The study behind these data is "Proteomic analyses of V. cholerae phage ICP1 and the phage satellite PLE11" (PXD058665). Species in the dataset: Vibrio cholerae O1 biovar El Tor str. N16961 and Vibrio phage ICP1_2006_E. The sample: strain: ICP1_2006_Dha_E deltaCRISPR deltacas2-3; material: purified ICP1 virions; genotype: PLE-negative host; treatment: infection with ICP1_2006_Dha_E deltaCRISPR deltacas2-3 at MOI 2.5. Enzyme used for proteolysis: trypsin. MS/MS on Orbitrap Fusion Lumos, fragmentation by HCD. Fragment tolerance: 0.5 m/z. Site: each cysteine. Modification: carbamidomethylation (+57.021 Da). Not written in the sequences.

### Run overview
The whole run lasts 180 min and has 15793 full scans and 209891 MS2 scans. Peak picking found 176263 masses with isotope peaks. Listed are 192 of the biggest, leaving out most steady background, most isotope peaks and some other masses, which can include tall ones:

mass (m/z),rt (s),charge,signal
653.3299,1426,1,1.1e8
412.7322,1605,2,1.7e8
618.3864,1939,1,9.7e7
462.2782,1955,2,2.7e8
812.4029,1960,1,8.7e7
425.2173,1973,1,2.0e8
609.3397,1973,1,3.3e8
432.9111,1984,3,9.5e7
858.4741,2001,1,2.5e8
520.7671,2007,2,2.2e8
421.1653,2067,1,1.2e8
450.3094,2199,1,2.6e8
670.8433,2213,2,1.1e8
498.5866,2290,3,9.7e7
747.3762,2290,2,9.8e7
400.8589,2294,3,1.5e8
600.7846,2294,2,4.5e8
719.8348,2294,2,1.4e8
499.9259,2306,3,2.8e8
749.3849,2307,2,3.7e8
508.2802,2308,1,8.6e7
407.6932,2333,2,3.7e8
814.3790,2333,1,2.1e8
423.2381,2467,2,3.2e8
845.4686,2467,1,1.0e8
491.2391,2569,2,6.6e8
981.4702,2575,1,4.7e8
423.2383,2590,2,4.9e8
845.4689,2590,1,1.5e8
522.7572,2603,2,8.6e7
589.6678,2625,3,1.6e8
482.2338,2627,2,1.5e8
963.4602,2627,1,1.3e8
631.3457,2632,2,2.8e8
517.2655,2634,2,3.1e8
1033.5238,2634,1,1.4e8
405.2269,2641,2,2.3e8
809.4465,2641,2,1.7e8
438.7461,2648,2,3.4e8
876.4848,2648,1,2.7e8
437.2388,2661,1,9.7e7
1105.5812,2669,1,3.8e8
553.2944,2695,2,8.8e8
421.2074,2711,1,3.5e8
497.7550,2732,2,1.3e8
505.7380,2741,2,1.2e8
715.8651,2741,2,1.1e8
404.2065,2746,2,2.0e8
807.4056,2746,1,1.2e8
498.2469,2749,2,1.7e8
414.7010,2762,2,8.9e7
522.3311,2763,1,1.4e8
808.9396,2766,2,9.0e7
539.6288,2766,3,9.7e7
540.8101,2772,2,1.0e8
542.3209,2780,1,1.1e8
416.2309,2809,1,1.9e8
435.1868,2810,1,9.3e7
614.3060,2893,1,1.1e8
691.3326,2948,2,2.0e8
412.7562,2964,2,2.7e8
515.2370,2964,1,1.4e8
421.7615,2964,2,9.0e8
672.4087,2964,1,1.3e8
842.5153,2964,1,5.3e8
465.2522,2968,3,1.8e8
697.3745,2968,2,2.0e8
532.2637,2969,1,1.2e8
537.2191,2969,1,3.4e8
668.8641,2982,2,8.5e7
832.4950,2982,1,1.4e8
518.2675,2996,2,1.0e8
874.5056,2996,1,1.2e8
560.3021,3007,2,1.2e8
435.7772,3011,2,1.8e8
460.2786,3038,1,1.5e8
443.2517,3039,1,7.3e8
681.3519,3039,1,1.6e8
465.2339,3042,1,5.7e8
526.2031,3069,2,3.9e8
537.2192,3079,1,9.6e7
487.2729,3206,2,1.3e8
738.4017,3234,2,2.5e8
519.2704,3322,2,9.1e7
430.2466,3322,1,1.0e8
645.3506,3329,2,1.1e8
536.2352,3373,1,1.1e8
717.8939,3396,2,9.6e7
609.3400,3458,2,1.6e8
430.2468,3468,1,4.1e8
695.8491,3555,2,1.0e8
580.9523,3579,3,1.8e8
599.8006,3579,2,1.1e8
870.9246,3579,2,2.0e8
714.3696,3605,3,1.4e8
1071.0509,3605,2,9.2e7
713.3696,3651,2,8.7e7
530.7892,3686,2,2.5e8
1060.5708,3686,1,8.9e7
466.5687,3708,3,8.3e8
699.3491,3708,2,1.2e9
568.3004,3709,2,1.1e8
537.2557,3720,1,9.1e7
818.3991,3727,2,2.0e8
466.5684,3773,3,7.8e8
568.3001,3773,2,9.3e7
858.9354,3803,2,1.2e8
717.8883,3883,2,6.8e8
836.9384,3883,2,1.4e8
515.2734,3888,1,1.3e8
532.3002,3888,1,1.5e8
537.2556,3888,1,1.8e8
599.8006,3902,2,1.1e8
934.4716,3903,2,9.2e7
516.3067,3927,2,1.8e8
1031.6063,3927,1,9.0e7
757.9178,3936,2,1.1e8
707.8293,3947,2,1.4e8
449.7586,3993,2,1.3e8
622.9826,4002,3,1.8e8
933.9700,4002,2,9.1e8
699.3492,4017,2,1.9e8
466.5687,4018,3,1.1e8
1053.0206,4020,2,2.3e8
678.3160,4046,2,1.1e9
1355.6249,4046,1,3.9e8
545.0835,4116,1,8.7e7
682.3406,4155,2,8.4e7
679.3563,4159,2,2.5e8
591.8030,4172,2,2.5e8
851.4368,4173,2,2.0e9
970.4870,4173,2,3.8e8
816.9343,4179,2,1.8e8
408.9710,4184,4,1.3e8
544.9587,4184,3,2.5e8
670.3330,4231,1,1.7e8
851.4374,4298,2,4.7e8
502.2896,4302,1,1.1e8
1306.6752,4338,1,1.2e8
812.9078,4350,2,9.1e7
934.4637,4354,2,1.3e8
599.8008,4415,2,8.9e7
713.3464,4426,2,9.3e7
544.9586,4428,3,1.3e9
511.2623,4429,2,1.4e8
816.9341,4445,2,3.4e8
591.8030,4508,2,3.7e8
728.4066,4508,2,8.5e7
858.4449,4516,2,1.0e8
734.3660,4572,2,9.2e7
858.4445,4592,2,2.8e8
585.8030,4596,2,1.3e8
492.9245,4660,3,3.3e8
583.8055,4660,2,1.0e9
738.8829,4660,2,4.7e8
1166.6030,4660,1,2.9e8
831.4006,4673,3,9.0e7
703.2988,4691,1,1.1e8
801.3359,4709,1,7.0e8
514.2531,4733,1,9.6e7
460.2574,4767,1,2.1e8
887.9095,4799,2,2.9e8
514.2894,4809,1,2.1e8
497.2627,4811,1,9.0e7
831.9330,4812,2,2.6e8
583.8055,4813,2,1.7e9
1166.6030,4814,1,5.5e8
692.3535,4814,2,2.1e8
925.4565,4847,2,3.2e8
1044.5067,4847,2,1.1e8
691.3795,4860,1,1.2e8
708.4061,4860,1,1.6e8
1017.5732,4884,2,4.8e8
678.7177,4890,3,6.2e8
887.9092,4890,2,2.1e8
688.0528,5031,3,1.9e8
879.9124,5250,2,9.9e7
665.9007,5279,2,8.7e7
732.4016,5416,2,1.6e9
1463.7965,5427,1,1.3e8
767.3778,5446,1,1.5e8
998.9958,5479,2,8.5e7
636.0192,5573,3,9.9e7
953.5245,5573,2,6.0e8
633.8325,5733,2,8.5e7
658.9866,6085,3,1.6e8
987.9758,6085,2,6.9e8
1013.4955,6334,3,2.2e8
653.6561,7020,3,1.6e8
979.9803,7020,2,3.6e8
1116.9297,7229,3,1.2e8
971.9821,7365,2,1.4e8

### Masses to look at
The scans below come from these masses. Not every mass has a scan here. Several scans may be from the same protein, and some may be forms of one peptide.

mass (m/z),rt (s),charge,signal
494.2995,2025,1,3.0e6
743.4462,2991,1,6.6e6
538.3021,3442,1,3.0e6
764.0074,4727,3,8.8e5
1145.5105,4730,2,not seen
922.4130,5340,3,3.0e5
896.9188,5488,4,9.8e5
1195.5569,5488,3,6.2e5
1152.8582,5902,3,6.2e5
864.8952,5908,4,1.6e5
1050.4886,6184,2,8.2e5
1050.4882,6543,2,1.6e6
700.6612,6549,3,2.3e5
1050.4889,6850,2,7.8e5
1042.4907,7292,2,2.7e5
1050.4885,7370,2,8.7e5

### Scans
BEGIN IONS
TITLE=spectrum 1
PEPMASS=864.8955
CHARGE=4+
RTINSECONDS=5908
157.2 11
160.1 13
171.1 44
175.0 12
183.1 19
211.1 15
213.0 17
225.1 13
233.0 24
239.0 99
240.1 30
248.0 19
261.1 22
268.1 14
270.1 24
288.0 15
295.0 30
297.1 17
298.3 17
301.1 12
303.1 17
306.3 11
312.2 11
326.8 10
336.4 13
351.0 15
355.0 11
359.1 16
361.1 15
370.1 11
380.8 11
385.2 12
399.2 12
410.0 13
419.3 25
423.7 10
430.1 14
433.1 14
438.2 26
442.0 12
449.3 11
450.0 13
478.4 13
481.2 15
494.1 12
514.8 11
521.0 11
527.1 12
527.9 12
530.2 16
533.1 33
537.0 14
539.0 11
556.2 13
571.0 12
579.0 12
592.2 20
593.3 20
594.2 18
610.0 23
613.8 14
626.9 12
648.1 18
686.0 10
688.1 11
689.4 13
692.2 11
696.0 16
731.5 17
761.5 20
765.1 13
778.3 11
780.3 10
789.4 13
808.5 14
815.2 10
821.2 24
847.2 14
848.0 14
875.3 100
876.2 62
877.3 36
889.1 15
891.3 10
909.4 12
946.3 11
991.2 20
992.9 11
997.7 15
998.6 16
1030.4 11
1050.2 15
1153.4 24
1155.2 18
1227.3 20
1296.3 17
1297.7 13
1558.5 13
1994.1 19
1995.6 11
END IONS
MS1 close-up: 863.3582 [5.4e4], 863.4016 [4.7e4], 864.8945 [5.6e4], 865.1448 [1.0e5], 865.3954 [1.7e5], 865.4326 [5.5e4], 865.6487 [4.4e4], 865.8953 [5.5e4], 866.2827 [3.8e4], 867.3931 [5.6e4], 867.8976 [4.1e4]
Peak assignments: {"175.0": "y1", "303.1": "y2", "592.2": "y4", "778.3": "y5", "875.3": "y6", "438.2": "y6^2", "1153.4": "y8", "946.3": "y15^2", "1030.4": "y26^3", "171.1": "b2", "270.1": "b3", "692.2": "b6", "876.2": "y6 M+1"}
Possible identities:
- VAVVCYGGTPYSPITSSCFDAAYDPWCEKR (confidence 0.90)

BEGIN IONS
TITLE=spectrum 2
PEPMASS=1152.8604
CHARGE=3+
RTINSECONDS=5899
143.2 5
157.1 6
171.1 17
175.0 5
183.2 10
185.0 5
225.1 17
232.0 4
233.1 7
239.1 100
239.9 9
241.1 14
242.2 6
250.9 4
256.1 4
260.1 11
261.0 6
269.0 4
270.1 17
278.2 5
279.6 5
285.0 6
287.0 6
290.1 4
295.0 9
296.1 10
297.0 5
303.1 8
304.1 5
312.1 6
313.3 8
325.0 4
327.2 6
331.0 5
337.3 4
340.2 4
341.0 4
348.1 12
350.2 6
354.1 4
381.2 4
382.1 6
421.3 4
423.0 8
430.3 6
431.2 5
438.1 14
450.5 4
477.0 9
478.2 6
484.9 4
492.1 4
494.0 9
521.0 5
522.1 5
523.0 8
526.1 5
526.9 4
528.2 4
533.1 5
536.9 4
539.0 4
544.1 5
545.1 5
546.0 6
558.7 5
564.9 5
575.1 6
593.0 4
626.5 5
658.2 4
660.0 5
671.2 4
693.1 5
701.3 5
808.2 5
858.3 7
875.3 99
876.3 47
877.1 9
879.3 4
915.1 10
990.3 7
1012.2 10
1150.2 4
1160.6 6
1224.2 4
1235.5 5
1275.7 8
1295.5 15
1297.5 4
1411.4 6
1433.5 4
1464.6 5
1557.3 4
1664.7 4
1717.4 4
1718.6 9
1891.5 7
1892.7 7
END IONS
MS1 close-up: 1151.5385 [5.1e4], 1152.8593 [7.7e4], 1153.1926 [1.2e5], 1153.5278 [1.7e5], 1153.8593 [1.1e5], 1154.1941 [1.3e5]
The same neutral mass as scan 1, in a different charge state and at about the same time. Shared peaks include scan 1's b2, b3, y1, y2, y6 and y6^2.
Peak assignments: {"175.0": "y1", "303.1": "y2", "875.3": "y6", "438.1": "y6^2", "990.3": "y7", "1295.5": "y10", "1275.7": "y21^2", "171.1": "b2", "270.1": "b3", "157.1": "y1-H2O", "858.3": "y6-NH3", "876.3": "y6 M+1"}
Possible identities:
- VAVVCYGGTPYSPITSSCFDAAYDPWCEKR (confidence 0.90)

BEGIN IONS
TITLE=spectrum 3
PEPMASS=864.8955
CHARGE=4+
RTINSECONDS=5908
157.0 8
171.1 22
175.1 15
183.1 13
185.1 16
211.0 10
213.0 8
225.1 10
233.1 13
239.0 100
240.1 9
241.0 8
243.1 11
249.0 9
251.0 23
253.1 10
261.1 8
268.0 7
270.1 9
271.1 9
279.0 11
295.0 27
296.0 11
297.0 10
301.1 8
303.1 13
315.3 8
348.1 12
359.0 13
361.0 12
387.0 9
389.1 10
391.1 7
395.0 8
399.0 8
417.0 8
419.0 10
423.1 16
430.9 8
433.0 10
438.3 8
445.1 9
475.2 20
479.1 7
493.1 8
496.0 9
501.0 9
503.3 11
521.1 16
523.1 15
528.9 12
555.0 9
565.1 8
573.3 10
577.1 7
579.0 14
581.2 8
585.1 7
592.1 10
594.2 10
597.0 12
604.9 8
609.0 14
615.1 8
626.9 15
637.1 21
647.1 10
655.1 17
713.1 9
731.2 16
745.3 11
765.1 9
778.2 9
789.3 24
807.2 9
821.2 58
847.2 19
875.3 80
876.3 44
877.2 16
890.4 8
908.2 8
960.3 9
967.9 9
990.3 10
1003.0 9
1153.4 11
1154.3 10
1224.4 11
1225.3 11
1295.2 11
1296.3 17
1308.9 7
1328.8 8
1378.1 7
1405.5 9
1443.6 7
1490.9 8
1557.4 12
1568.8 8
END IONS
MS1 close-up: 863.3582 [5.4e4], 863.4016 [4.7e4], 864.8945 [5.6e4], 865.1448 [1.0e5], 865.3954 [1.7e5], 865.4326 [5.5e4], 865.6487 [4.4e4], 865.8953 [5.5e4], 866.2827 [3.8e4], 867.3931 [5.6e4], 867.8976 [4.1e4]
Same precursor as scan 1 and at about the same time. Recurring here: that scan's b3, y1, y2, y4, y5, y6, y6^2 and y8.
Peak assignments: {"175.1": "y1", "303.1": "y2", "592.1": "y4", "778.2": "y5", "875.3": "y6", "438.3": "y6^2", "990.3": "y7", "496.0": "y7^2", "1153.4": "y8", "577.1": "y8^2", "1224.4": "y9", "171.1": "b2", "270.1": "b3", "157.0": "y1-H2O", "890.4": "b9-NH3", "1568.8": "b28-H2O^2", "876.3": "y6 M+1"}
Possible identities:
- VAVVCYGGTPYSPITSSCFDAAYDPWCEKR (confidence 0.90)

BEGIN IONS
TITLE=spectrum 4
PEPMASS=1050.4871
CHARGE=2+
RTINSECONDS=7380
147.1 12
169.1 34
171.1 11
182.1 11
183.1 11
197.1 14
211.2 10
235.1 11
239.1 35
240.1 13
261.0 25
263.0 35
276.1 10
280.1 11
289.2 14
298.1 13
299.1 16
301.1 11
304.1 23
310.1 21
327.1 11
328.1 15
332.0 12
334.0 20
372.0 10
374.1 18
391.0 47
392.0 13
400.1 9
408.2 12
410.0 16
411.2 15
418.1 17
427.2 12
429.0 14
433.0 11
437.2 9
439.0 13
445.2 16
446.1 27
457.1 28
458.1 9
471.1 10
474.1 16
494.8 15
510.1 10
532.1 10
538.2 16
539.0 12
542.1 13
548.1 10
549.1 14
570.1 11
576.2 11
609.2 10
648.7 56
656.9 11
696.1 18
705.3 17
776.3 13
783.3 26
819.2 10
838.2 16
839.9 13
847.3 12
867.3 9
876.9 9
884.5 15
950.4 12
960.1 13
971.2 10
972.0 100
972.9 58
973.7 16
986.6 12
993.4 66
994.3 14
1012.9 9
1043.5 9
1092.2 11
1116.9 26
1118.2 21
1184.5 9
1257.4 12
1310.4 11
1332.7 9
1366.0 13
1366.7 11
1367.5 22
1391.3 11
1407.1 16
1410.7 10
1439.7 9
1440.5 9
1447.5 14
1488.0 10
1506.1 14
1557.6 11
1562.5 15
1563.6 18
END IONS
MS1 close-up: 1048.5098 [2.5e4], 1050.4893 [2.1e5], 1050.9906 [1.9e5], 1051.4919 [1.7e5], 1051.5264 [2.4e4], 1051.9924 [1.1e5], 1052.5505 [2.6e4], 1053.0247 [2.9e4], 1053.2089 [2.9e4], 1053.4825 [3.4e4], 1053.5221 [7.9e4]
Peak assignments: {"147.1": "y1", "289.2": "y3", "418.1": "y4", "549.1": "y5", "696.1": "y6", "783.3": "y7", "993.4": "y9", "1366.7": "y12", "263.0": "b2", "334.0": "b3", "391.0": "b4", "538.2": "b5", "400.1": "y4-H2O", "847.3": "b8-H2O", "510.1": "a5", "392.0": "b4 M+1"}
Possible identities:
- DM[Oxidation]AGM[Oxidation]PVMELPLSFMEAAK (confidence 0.90)
- DM[Oxidation]AGMPVM[Oxidation]ELPLSFMEAAK (confidence 0.05)
Too few site-determining ions to place the modification firmly.

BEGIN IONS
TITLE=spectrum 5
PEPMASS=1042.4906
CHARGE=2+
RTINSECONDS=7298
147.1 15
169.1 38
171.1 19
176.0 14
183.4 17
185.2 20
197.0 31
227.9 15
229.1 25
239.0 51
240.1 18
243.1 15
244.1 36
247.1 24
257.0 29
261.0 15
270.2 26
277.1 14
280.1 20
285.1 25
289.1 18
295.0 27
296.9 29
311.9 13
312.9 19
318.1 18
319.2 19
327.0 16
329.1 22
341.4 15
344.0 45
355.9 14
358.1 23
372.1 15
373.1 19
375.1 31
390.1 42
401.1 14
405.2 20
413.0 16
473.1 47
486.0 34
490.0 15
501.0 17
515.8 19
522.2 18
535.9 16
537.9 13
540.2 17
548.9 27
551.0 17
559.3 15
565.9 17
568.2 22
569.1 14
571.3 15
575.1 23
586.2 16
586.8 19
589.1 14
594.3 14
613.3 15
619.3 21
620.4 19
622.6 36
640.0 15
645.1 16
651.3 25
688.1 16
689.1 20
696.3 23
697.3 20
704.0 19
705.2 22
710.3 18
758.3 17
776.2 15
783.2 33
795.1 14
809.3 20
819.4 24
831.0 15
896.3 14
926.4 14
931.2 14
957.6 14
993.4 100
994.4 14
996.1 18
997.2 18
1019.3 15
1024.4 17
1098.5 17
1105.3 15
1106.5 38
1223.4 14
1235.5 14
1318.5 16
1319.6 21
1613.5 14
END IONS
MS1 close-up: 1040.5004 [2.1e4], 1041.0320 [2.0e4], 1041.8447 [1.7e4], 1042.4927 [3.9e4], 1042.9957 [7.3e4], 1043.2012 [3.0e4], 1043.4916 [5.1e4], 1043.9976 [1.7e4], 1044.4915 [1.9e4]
Against scan 4, the neutral mass is about 15.99 Da lighter. Shared peaks include scan 4's y1, y3, y6, y7 and y9. Shifted by that mass: scan 4's b2 to 247.1, b3 to 318.1, b4 to 375.1, b5 to 522.2.
Peak assignments: {"147.1": "y1", "289.1": "y3", "696.3": "y6", "783.2": "y7", "896.3": "y8", "993.4": "y9", "1106.5": "y10", "1235.5": "y11", "247.1": "b2", "318.1": "b3", "375.1": "b4", "522.2": "b5", "401.1": "y4-NH3", "229.1": "b2-H2O", "994.4": "y9 M+1"}
Possible identities:
- DMAGM[Oxidation]PVMELPLSFMEAAK (confidence 0.80)
- DMAGMPVM[Oxidation]ELPLSFMEAAK (confidence 0.20)
Too few site-determining ions to place the modification firmly.

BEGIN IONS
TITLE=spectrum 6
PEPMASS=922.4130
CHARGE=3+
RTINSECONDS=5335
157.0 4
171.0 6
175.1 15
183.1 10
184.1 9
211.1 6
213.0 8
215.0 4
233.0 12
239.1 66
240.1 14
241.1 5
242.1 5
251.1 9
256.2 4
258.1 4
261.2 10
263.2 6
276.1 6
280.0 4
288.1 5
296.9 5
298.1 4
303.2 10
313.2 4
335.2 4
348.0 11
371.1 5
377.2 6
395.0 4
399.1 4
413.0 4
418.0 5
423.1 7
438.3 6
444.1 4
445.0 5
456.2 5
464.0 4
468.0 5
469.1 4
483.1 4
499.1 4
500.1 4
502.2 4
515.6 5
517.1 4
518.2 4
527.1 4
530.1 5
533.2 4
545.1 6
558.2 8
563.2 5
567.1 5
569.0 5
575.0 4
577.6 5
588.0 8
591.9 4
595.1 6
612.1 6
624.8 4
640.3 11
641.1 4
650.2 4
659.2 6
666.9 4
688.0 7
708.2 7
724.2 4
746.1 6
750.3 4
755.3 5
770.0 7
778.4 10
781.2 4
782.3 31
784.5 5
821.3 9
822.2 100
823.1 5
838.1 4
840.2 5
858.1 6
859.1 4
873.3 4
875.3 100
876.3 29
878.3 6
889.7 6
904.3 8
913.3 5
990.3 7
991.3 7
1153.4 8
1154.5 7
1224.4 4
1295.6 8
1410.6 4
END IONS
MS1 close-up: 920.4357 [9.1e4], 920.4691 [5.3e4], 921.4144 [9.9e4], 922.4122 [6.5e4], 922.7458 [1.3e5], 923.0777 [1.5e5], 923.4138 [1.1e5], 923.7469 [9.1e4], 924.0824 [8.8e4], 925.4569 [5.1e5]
Against scan 1, the neutral mass is about 691.34 Da lighter. The peaks in common include that scan's y1, y2, y5, y6 and y8.
Peak assignments: {"175.1": "y1", "303.2": "y2", "778.4": "y5", "875.3": "y6", "990.3": "y7", "1153.4": "y8", "1224.4": "y9", "1295.6": "y10", "1410.6": "y11", "313.2": "b4", "239.1": "b5^2", "563.2": "b6", "876.3": "y6 M+1", "1154.5": "y8 M+1"}
Possible identities:
- GGTPYSPITSSCFDAAYDPWCEKR (confidence 0.99)

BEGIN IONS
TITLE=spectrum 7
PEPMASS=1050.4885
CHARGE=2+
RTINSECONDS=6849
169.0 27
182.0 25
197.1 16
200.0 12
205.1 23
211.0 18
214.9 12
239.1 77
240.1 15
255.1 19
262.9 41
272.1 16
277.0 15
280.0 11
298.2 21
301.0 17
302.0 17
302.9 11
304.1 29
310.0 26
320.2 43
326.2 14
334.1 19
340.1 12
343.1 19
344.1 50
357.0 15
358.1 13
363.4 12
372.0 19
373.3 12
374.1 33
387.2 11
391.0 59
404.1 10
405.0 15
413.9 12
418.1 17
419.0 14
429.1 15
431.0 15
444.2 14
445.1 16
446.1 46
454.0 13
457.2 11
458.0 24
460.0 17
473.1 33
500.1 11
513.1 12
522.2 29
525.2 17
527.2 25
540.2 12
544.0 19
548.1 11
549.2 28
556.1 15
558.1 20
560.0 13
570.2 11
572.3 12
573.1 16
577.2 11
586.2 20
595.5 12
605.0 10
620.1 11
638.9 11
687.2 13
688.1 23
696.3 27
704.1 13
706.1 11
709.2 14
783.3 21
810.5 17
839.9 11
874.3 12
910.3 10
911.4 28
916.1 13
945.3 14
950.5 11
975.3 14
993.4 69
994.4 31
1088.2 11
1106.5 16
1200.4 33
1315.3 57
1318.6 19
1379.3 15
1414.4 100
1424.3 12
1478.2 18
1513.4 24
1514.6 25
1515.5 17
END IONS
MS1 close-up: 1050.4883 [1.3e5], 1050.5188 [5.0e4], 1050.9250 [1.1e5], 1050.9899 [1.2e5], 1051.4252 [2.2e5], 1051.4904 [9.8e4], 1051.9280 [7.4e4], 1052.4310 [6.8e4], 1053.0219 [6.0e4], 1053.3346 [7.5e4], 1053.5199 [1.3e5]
Same precursor as scan 4, but 9 min earlier. A modification may sit on another residue here, which would move the fragments between the two sites. The peaks in common include that scan's b2, b3, b4, y4, y5, y6, y7 and y9.
Peak assignments: {"418.1": "y4", "549.2": "y5", "696.3": "y6", "783.3": "y7", "993.4": "y9", "1106.5": "y10", "262.9": "b2", "334.1": "b3", "391.0": "b4", "522.2": "b5", "200.0": "y2-H2O", "272.1": "y3-NH3"}
Possible identities:
- DM[Oxidation]AGMPVM[Oxidation]ELPLSFMEAAK (confidence 0.99)

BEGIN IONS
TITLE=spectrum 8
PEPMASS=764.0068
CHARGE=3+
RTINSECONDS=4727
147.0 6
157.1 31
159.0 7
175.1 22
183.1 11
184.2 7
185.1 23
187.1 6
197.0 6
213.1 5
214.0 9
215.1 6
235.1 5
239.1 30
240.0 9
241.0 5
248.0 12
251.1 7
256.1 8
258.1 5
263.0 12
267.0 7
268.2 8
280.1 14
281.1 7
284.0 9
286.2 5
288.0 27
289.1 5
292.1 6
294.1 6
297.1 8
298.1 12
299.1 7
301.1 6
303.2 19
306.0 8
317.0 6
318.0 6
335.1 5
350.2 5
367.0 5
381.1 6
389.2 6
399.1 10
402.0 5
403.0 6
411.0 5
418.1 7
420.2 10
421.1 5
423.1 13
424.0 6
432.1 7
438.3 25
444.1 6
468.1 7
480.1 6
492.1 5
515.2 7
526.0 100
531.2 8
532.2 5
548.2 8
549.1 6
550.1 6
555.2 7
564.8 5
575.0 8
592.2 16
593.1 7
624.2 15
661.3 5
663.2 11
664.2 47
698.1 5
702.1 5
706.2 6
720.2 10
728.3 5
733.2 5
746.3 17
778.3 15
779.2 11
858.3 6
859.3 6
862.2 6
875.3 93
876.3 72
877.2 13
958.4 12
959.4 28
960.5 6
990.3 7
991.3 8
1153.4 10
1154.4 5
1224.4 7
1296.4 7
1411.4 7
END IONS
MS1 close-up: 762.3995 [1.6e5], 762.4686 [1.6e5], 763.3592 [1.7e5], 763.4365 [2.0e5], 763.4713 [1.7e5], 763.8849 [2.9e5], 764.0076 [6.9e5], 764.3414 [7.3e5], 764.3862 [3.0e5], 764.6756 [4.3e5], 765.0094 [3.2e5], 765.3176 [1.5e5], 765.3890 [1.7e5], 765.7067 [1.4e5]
Relative to scan 6, the neutral mass is about 475.22 Da lighter. Recurring here: that scan's y1, y2, y5, y6 and y8.
Peak assignments: {"175.1": "y1", "303.2": "y2", "432.1": "y3", "592.2": "y4", "778.3": "y5", "875.3": "y6", "438.3": "y6^2", "1153.4": "y8", "185.1": "b2", "298.1": "b3", "399.1": "b4", "733.2": "b7", "286.2": "y2-NH3", "858.3": "y6-NH3", "280.1": "b3-H2O", "157.1": "a2 or y1-H2O", "159.0": "imm(W)", "593.1": "y4 M+1", "1154.4": "y8 M+1"}
Possible identities:
- SPITSSCFDAAYDPWCEKR (confidence 0.99)

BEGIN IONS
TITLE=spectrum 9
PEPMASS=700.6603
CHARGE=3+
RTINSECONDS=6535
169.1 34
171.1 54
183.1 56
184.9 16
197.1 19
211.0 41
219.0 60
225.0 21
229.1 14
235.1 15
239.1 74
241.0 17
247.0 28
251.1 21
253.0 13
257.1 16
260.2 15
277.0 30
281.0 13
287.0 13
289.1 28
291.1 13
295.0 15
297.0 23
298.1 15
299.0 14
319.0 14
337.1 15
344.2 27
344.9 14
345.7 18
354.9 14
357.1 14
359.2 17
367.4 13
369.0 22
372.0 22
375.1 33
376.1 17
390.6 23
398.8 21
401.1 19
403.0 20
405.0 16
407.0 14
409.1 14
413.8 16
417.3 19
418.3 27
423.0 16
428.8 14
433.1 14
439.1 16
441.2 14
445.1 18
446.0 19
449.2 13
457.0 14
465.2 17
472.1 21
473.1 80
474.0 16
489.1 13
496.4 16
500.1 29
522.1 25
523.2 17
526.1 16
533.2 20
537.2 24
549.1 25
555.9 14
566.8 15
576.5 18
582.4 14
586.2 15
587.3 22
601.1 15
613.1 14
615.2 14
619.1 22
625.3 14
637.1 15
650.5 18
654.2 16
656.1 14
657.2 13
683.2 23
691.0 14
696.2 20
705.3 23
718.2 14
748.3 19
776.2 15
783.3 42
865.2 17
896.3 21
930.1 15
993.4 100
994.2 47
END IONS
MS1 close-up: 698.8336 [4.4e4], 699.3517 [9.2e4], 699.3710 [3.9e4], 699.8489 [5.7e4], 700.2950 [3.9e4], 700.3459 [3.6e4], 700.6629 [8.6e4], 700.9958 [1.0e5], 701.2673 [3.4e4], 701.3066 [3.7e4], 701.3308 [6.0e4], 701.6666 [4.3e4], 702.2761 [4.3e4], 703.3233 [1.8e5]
The same neutral mass as scan 4, at another charge, but 14 min earlier. A modification may sit on another residue here, which would move the fragments between the two sites. The peaks in common include scan 4's y3, y5, y6, y7 and y9.
Peak assignments: {"289.1": "y3", "549.1": "y5", "696.2": "y6", "783.3": "y7", "896.3": "y8", "993.4": "y9", "247.0": "b2", "375.1": "b4", "522.1": "b5", "619.1": "b6", "718.2": "b7", "865.2": "b8", "776.2": "b14^2", "401.1": "y4-NH3", "219.0": "a2"}
Possible identities:
- DMAGM[Oxidation]PVM[Oxidation]ELPLSFMEAAK (confidence 0.98)

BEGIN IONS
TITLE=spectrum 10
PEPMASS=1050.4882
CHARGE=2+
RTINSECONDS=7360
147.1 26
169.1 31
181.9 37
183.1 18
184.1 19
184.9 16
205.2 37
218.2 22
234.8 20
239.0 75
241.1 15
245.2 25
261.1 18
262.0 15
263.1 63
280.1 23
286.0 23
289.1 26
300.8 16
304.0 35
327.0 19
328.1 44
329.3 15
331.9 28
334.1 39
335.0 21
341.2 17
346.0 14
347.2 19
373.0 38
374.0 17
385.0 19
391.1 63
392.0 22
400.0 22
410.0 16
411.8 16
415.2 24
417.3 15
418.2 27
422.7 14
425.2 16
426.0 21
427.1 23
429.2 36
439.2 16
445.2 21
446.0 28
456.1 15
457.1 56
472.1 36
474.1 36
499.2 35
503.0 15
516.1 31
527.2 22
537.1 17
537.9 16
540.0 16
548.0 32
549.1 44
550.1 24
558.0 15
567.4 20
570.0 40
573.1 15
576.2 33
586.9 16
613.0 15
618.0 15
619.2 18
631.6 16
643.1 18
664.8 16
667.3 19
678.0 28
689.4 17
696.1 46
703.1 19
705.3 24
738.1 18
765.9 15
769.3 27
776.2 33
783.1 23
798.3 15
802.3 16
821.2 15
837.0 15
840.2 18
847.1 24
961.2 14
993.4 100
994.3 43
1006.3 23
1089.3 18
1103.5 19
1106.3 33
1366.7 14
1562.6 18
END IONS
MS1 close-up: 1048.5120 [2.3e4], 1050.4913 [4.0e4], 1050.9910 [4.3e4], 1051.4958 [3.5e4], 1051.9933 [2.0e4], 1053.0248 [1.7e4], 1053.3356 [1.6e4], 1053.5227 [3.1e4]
The same precursor as scan 7, but 9 min later. A modification may sit on another residue here, which would move the fragments between the two sites. The peaks in common include that scan's b3, b4, y4, y5, y6, y7, y9 and y10.
Peak assignments: {"147.1": "y1", "218.2": "y2", "289.1": "y3", "418.2": "y4", "549.1": "y5", "696.1": "y6", "783.1": "y7", "993.4": "y9", "1106.3": "y10", "1366.7": "y12", "1562.6": "y14", "263.1": "b2", "334.1": "b3", "391.1": "b4", "400.0": "y4-H2O", "373.0": "b4-H2O", "1089.3": "b10-H2O", "392.0": "b4 M+1"}
Possible identities:
- DM[Oxidation]AGM[Oxidation]PVMELPLSFMEAAK (confidence 0.75)
- DM[Oxidation]AGMPVM[Oxidation]ELPLSFMEAAK (confidence 0.20)
Too few site-determining ions to place the modification firmly.

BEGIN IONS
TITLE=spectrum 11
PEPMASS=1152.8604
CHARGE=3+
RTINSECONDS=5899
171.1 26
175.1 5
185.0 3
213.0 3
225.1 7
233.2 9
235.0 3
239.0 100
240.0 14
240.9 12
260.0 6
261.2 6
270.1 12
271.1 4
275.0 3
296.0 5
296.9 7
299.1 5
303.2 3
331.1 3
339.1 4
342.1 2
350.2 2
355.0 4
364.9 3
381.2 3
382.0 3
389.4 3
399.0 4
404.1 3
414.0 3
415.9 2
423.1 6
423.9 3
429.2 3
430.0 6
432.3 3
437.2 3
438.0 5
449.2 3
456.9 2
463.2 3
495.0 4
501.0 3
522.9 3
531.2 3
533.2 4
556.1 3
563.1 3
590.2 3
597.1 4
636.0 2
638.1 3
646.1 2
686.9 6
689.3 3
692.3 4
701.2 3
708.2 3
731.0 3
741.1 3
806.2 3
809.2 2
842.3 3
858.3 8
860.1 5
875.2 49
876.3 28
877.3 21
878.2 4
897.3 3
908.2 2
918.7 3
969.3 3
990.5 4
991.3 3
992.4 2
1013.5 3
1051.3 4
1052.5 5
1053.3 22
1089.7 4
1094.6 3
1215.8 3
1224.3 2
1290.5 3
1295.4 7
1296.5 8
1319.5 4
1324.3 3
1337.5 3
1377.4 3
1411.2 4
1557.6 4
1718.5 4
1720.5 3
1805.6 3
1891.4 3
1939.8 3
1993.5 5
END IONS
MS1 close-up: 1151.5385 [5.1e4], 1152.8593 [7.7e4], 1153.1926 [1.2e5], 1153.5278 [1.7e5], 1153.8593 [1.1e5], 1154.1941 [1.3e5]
Same precursor as scan 2 and at about the same time. Shared peaks include scan 2's b2, b3, y1, y2, y6, y7 and y10.
Peak assignments: {"175.1": "y1", "303.2": "y2", "432.3": "y3", "875.2": "y6", "990.5": "y7", "1295.4": "y10", "1557.6": "y12", "1053.3": "y17^2", "171.1": "b2", "270.1": "b3", "692.3": "b6", "806.2": "b8", "858.3": "y6-NH3", "876.3": "y6 M+1", "991.3": "y7 M+1"}
Possible identities:
- VAVVCYGGTPYSPITSSCFDAAYDPWCEKR (confidence 0.99)

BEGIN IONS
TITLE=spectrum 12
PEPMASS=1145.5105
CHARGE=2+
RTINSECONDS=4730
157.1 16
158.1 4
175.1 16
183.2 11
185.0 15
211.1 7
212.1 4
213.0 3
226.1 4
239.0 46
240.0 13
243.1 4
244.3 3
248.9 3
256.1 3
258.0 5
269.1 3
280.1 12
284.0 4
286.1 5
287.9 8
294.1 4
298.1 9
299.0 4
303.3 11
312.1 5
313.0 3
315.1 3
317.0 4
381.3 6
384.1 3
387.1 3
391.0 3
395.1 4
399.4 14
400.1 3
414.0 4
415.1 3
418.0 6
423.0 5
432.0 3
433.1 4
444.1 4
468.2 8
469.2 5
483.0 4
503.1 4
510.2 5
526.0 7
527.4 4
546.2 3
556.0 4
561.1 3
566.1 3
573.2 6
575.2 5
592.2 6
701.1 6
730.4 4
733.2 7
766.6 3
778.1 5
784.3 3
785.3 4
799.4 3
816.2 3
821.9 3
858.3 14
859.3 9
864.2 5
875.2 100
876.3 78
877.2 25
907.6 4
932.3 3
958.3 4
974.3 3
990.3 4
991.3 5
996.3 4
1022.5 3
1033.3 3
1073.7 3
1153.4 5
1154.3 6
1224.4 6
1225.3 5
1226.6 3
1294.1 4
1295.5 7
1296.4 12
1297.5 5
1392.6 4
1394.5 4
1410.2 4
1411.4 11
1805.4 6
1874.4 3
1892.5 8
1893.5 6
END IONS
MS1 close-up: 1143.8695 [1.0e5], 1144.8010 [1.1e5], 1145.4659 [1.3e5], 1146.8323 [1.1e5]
The same neutral mass as scan 8, at another charge and at about the same time. Shared peaks include that scan's b2, b3, b7, y1, y2, y4, y6 and y8.
Peak assignments: {"175.1": "y1", "303.3": "y2", "592.2": "y4", "875.2": "y6", "990.3": "y7", "1153.4": "y8", "1224.4": "y9", "1295.5": "y10", "185.0": "b2", "298.1": "b3", "573.2": "b6", "733.2": "b7", "286.1": "y2-NH3", "575.2": "y4-NH3", "858.3": "y6-NH3", "1392.6": "y11-H2O", "280.1": "b3-H2O", "381.3": "b4-H2O", "468.2": "b5-H2O", "157.1": "a2 or y1-H2O"}
Possible identities:
- SPITSSCFDAAYDPWCEKR (confidence 0.99)

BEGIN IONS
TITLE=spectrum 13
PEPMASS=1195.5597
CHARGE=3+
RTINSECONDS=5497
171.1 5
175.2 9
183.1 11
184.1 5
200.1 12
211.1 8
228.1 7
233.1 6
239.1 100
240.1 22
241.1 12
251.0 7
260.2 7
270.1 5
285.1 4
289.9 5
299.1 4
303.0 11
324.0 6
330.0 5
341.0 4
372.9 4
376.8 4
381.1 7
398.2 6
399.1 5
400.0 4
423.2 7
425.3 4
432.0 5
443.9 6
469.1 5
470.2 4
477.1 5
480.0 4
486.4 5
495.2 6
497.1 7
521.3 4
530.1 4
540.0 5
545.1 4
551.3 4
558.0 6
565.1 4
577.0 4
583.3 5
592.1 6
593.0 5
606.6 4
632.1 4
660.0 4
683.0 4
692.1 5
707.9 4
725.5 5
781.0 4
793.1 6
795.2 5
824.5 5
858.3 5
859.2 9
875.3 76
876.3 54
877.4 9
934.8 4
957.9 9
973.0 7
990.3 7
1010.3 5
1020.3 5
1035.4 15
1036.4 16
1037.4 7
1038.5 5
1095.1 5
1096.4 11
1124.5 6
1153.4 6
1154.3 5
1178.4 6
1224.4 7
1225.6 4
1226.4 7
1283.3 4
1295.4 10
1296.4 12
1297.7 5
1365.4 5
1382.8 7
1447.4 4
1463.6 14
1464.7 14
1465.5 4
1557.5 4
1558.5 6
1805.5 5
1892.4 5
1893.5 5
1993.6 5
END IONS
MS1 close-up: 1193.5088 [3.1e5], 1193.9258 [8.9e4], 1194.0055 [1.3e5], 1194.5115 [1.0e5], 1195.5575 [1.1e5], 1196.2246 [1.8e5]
Compared with scan 2, this peptide measures about 128.10 Da heavier. The peaks in common include that scan's y1, y2, y6, y7 and y10. Shifted by that mass: that scan's b2 to 299.1 (b3 here), b3 to 398.2 (b4 here).
Peak assignments: {"175.2": "y1", "303.0": "y2", "432.0": "y3", "592.1": "y4", "875.3": "y6", "990.3": "y7", "1153.4": "y8", "1224.4": "y9", "1295.4": "y10", "1557.5": "y12", "1464.7": "y25^2", "1096.4": "y28^3", "228.1": "b2", "299.1": "b3", "398.2": "b4", "1035.4": "b10", "285.1": "y2-H2O", "858.3": "y6-NH3", "211.1": "b2-NH3", "859.2": "y13^2 or b8-H2O", "876.3": "y6 M+1", "1154.3": "y8 M+1"}
Possible identities:
- KVAVVCYGGTPYSPITSSCFDAAYDPWCEKR (confidence 0.99)

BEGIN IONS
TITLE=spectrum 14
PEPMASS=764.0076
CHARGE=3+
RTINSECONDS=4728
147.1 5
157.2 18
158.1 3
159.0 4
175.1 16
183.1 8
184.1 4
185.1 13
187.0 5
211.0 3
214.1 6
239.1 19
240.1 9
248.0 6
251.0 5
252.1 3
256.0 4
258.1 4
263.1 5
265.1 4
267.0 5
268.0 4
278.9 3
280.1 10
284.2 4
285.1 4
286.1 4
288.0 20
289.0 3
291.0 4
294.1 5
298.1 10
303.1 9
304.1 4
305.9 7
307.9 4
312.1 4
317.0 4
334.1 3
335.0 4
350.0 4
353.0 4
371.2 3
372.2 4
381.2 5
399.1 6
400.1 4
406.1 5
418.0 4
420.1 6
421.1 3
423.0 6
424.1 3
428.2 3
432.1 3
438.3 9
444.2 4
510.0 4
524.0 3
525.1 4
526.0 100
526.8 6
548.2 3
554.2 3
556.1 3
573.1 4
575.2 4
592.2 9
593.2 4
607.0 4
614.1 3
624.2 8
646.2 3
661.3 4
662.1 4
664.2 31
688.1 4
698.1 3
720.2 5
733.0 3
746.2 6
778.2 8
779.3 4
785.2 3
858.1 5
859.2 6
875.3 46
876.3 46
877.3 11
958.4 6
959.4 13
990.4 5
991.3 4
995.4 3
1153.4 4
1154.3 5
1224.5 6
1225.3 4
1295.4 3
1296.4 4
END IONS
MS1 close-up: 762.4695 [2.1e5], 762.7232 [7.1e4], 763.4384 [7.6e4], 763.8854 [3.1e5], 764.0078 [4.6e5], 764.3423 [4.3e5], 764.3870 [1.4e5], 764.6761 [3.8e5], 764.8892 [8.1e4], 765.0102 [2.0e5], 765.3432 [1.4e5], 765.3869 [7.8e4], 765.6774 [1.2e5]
Same precursor as scan 8 and at about the same time. Shared peaks include that scan's y1, y2, y3, y4, y5, y6, y6^2 and y8.
Peak assignments: {"175.1": "y1", "303.1": "y2", "432.1": "y3", "592.2": "y4", "778.2": "y5", "875.3": "y6", "438.3": "y6^2", "990.4": "y7", "1153.4": "y8", "1224.5": "y9", "1295.4": "y10", "185.1": "b2", "298.1": "b3", "399.1": "b4", "995.4": "b9", "286.1": "y2-NH3", "575.2": "y4-NH3", "280.1": "b3-H2O", "381.2": "b4-H2O", "157.2": "a2 or y1-H2O", "159.0": "imm(W)", "593.2": "y4 M+1"}
Possible identities:
- SPITSSCFDAAYDPWCEKR (confidence 0.99)

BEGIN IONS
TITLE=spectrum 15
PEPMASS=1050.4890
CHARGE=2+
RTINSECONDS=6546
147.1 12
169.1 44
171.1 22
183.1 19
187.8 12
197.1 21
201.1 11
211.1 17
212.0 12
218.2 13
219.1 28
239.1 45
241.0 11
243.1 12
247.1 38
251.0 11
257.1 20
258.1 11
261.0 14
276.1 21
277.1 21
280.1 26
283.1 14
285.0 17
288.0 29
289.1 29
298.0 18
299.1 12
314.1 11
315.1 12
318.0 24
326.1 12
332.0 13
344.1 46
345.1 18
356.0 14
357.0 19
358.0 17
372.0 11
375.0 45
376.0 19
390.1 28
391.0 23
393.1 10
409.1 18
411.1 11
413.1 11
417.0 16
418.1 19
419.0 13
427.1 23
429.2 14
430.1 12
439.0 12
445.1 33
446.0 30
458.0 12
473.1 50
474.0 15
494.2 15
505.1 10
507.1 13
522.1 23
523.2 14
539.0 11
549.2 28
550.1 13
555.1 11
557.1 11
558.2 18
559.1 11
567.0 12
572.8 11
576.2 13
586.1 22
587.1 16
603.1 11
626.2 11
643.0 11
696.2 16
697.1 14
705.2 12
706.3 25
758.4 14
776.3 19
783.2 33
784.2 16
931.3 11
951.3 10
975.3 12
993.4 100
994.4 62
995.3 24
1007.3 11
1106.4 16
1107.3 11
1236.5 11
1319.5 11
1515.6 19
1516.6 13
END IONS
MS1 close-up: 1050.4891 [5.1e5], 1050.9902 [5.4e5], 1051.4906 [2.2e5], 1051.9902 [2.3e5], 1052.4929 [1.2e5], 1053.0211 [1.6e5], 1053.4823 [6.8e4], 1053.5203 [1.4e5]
Same precursor as scan 7, but 5 min earlier. A modification may sit on another residue here, which would move the fragments between the two sites. The peaks in common include that scan's b5, y4, y5, y6, y7, y9 and y10.
Peak assignments: {"147.1": "y1", "218.2": "y2", "289.1": "y3", "418.1": "y4", "549.2": "y5", "696.2": "y6", "783.2": "y7", "993.4": "y9", "1106.4": "y10", "247.1": "b2", "318.0": "b3", "375.0": "b4", "522.1": "b5", "201.1": "y2-NH3", "357.0": "b4-H2O", "219.1": "a2", "550.1": "y5 M+1", "784.2": "y7 M+1"}
Possible identities:
- DMAGM[Oxidation]PVM[Oxidation]ELPLSFMEAAK (confidence 0.99)

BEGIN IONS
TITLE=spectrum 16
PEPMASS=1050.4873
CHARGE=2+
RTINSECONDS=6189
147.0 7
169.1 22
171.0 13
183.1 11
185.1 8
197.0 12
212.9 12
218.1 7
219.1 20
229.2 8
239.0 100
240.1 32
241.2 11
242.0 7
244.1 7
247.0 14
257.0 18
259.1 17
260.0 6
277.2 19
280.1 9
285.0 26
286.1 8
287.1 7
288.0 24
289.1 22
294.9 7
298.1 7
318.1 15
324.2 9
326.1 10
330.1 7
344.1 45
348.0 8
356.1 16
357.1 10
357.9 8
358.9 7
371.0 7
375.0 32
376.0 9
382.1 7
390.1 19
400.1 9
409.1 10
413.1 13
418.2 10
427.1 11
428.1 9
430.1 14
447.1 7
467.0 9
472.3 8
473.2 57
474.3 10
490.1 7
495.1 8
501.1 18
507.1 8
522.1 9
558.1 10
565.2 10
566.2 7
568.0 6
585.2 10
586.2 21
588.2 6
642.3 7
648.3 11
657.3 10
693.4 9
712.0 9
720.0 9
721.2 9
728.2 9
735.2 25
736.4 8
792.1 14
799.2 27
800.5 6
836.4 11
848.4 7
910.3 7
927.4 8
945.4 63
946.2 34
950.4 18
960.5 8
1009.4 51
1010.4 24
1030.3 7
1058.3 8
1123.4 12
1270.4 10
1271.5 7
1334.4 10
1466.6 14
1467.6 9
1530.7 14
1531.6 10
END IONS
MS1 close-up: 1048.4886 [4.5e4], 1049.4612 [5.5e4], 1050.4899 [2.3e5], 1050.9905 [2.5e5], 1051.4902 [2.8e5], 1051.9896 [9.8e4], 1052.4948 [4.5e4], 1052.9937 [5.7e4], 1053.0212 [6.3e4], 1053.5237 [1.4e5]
Same precursor as scan 15, but 6 min earlier. A modification may sit on another residue here, which would move the fragments between the two sites. Recurring here: that scan's b2, b3, b4, y1, y2 and y4.
Peak assignments: {"147.0": "y1", "218.1": "y2", "418.2": "y4", "565.2": "y5", "712.0": "y6", "799.2": "y7", "1009.4": "y9", "927.4": "y17^2", "247.0": "b2", "318.1": "b3", "375.0": "b4", "400.1": "y4-H2O", "229.2": "b2-H2O", "585.2": "b6-H2O", "219.1": "a2", "376.0": "b4 M+1", "1010.4": "y9 M+1"}
Possible identities:
- DMAGMPVM[Oxidation]ELPLSFM[Oxidation]EAAK (confidence 0.70)
- DMAGM[Oxidation]PVMELPLSFM[Oxidation]EAAK (confidence 0.20)
Too few site-determining ions to place the modification firmly.

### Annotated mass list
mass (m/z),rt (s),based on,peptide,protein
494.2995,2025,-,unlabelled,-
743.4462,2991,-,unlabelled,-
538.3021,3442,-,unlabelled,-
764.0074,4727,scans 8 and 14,SPITSSCFDAAYDPWCEKR,ORF127
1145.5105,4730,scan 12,SPITSSCFDAAYDPWCEKR,ORF127
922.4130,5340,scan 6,GGTPYSPITSSCFDAAYDPWCEKR,ORF127
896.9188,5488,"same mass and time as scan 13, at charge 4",KVAVVCYGGTPYSPITSSCFDAAYDPWCEKR,ORF127
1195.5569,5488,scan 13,KVAVVCYGGTPYSPITSSCFDAAYDPWCEKR,ORF127
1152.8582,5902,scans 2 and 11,VAVVCYGGTPYSPITSSCFDAAYDPWCEKR,ORF127
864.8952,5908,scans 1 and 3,VAVVCYGGTPYSPITSSCFDAAYDPWCEKR,ORF127
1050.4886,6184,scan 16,DMAGMPVM[Oxidation]ELPLSFM[Oxidation]EAAK (site uncertain),ORF127
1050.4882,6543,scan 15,DMAGM[Oxidation]PVM[Oxidation]ELPLSFMEAAK,ORF127
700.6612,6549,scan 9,DMAGM[Oxidation]PVM[Oxidation]ELPLSFMEAAK,ORF127
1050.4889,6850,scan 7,DM[Oxidation]AGMPVM[Oxidation]ELPLSFMEAAK,ORF127
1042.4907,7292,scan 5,DMAGM[Oxidation]PVMELPLSFMEAAK (site uncertain),ORF127
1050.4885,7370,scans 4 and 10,DM[Oxidation]AGM[Oxidation]PVMELPLSFMEAAK (site uncertain),ORF127

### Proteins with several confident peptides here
- Scans 1, 2, 3, 4, 5, 6, 7, 8, 9, 10, 11, 12, 13, 14, 15 and 16: 5 peptides of Uncharacterized protein ORF127 (ORF127, F1D1F0, Vibrio phage ICP1). These scans cover residues 216-246 and 259-277 of its 508 residues.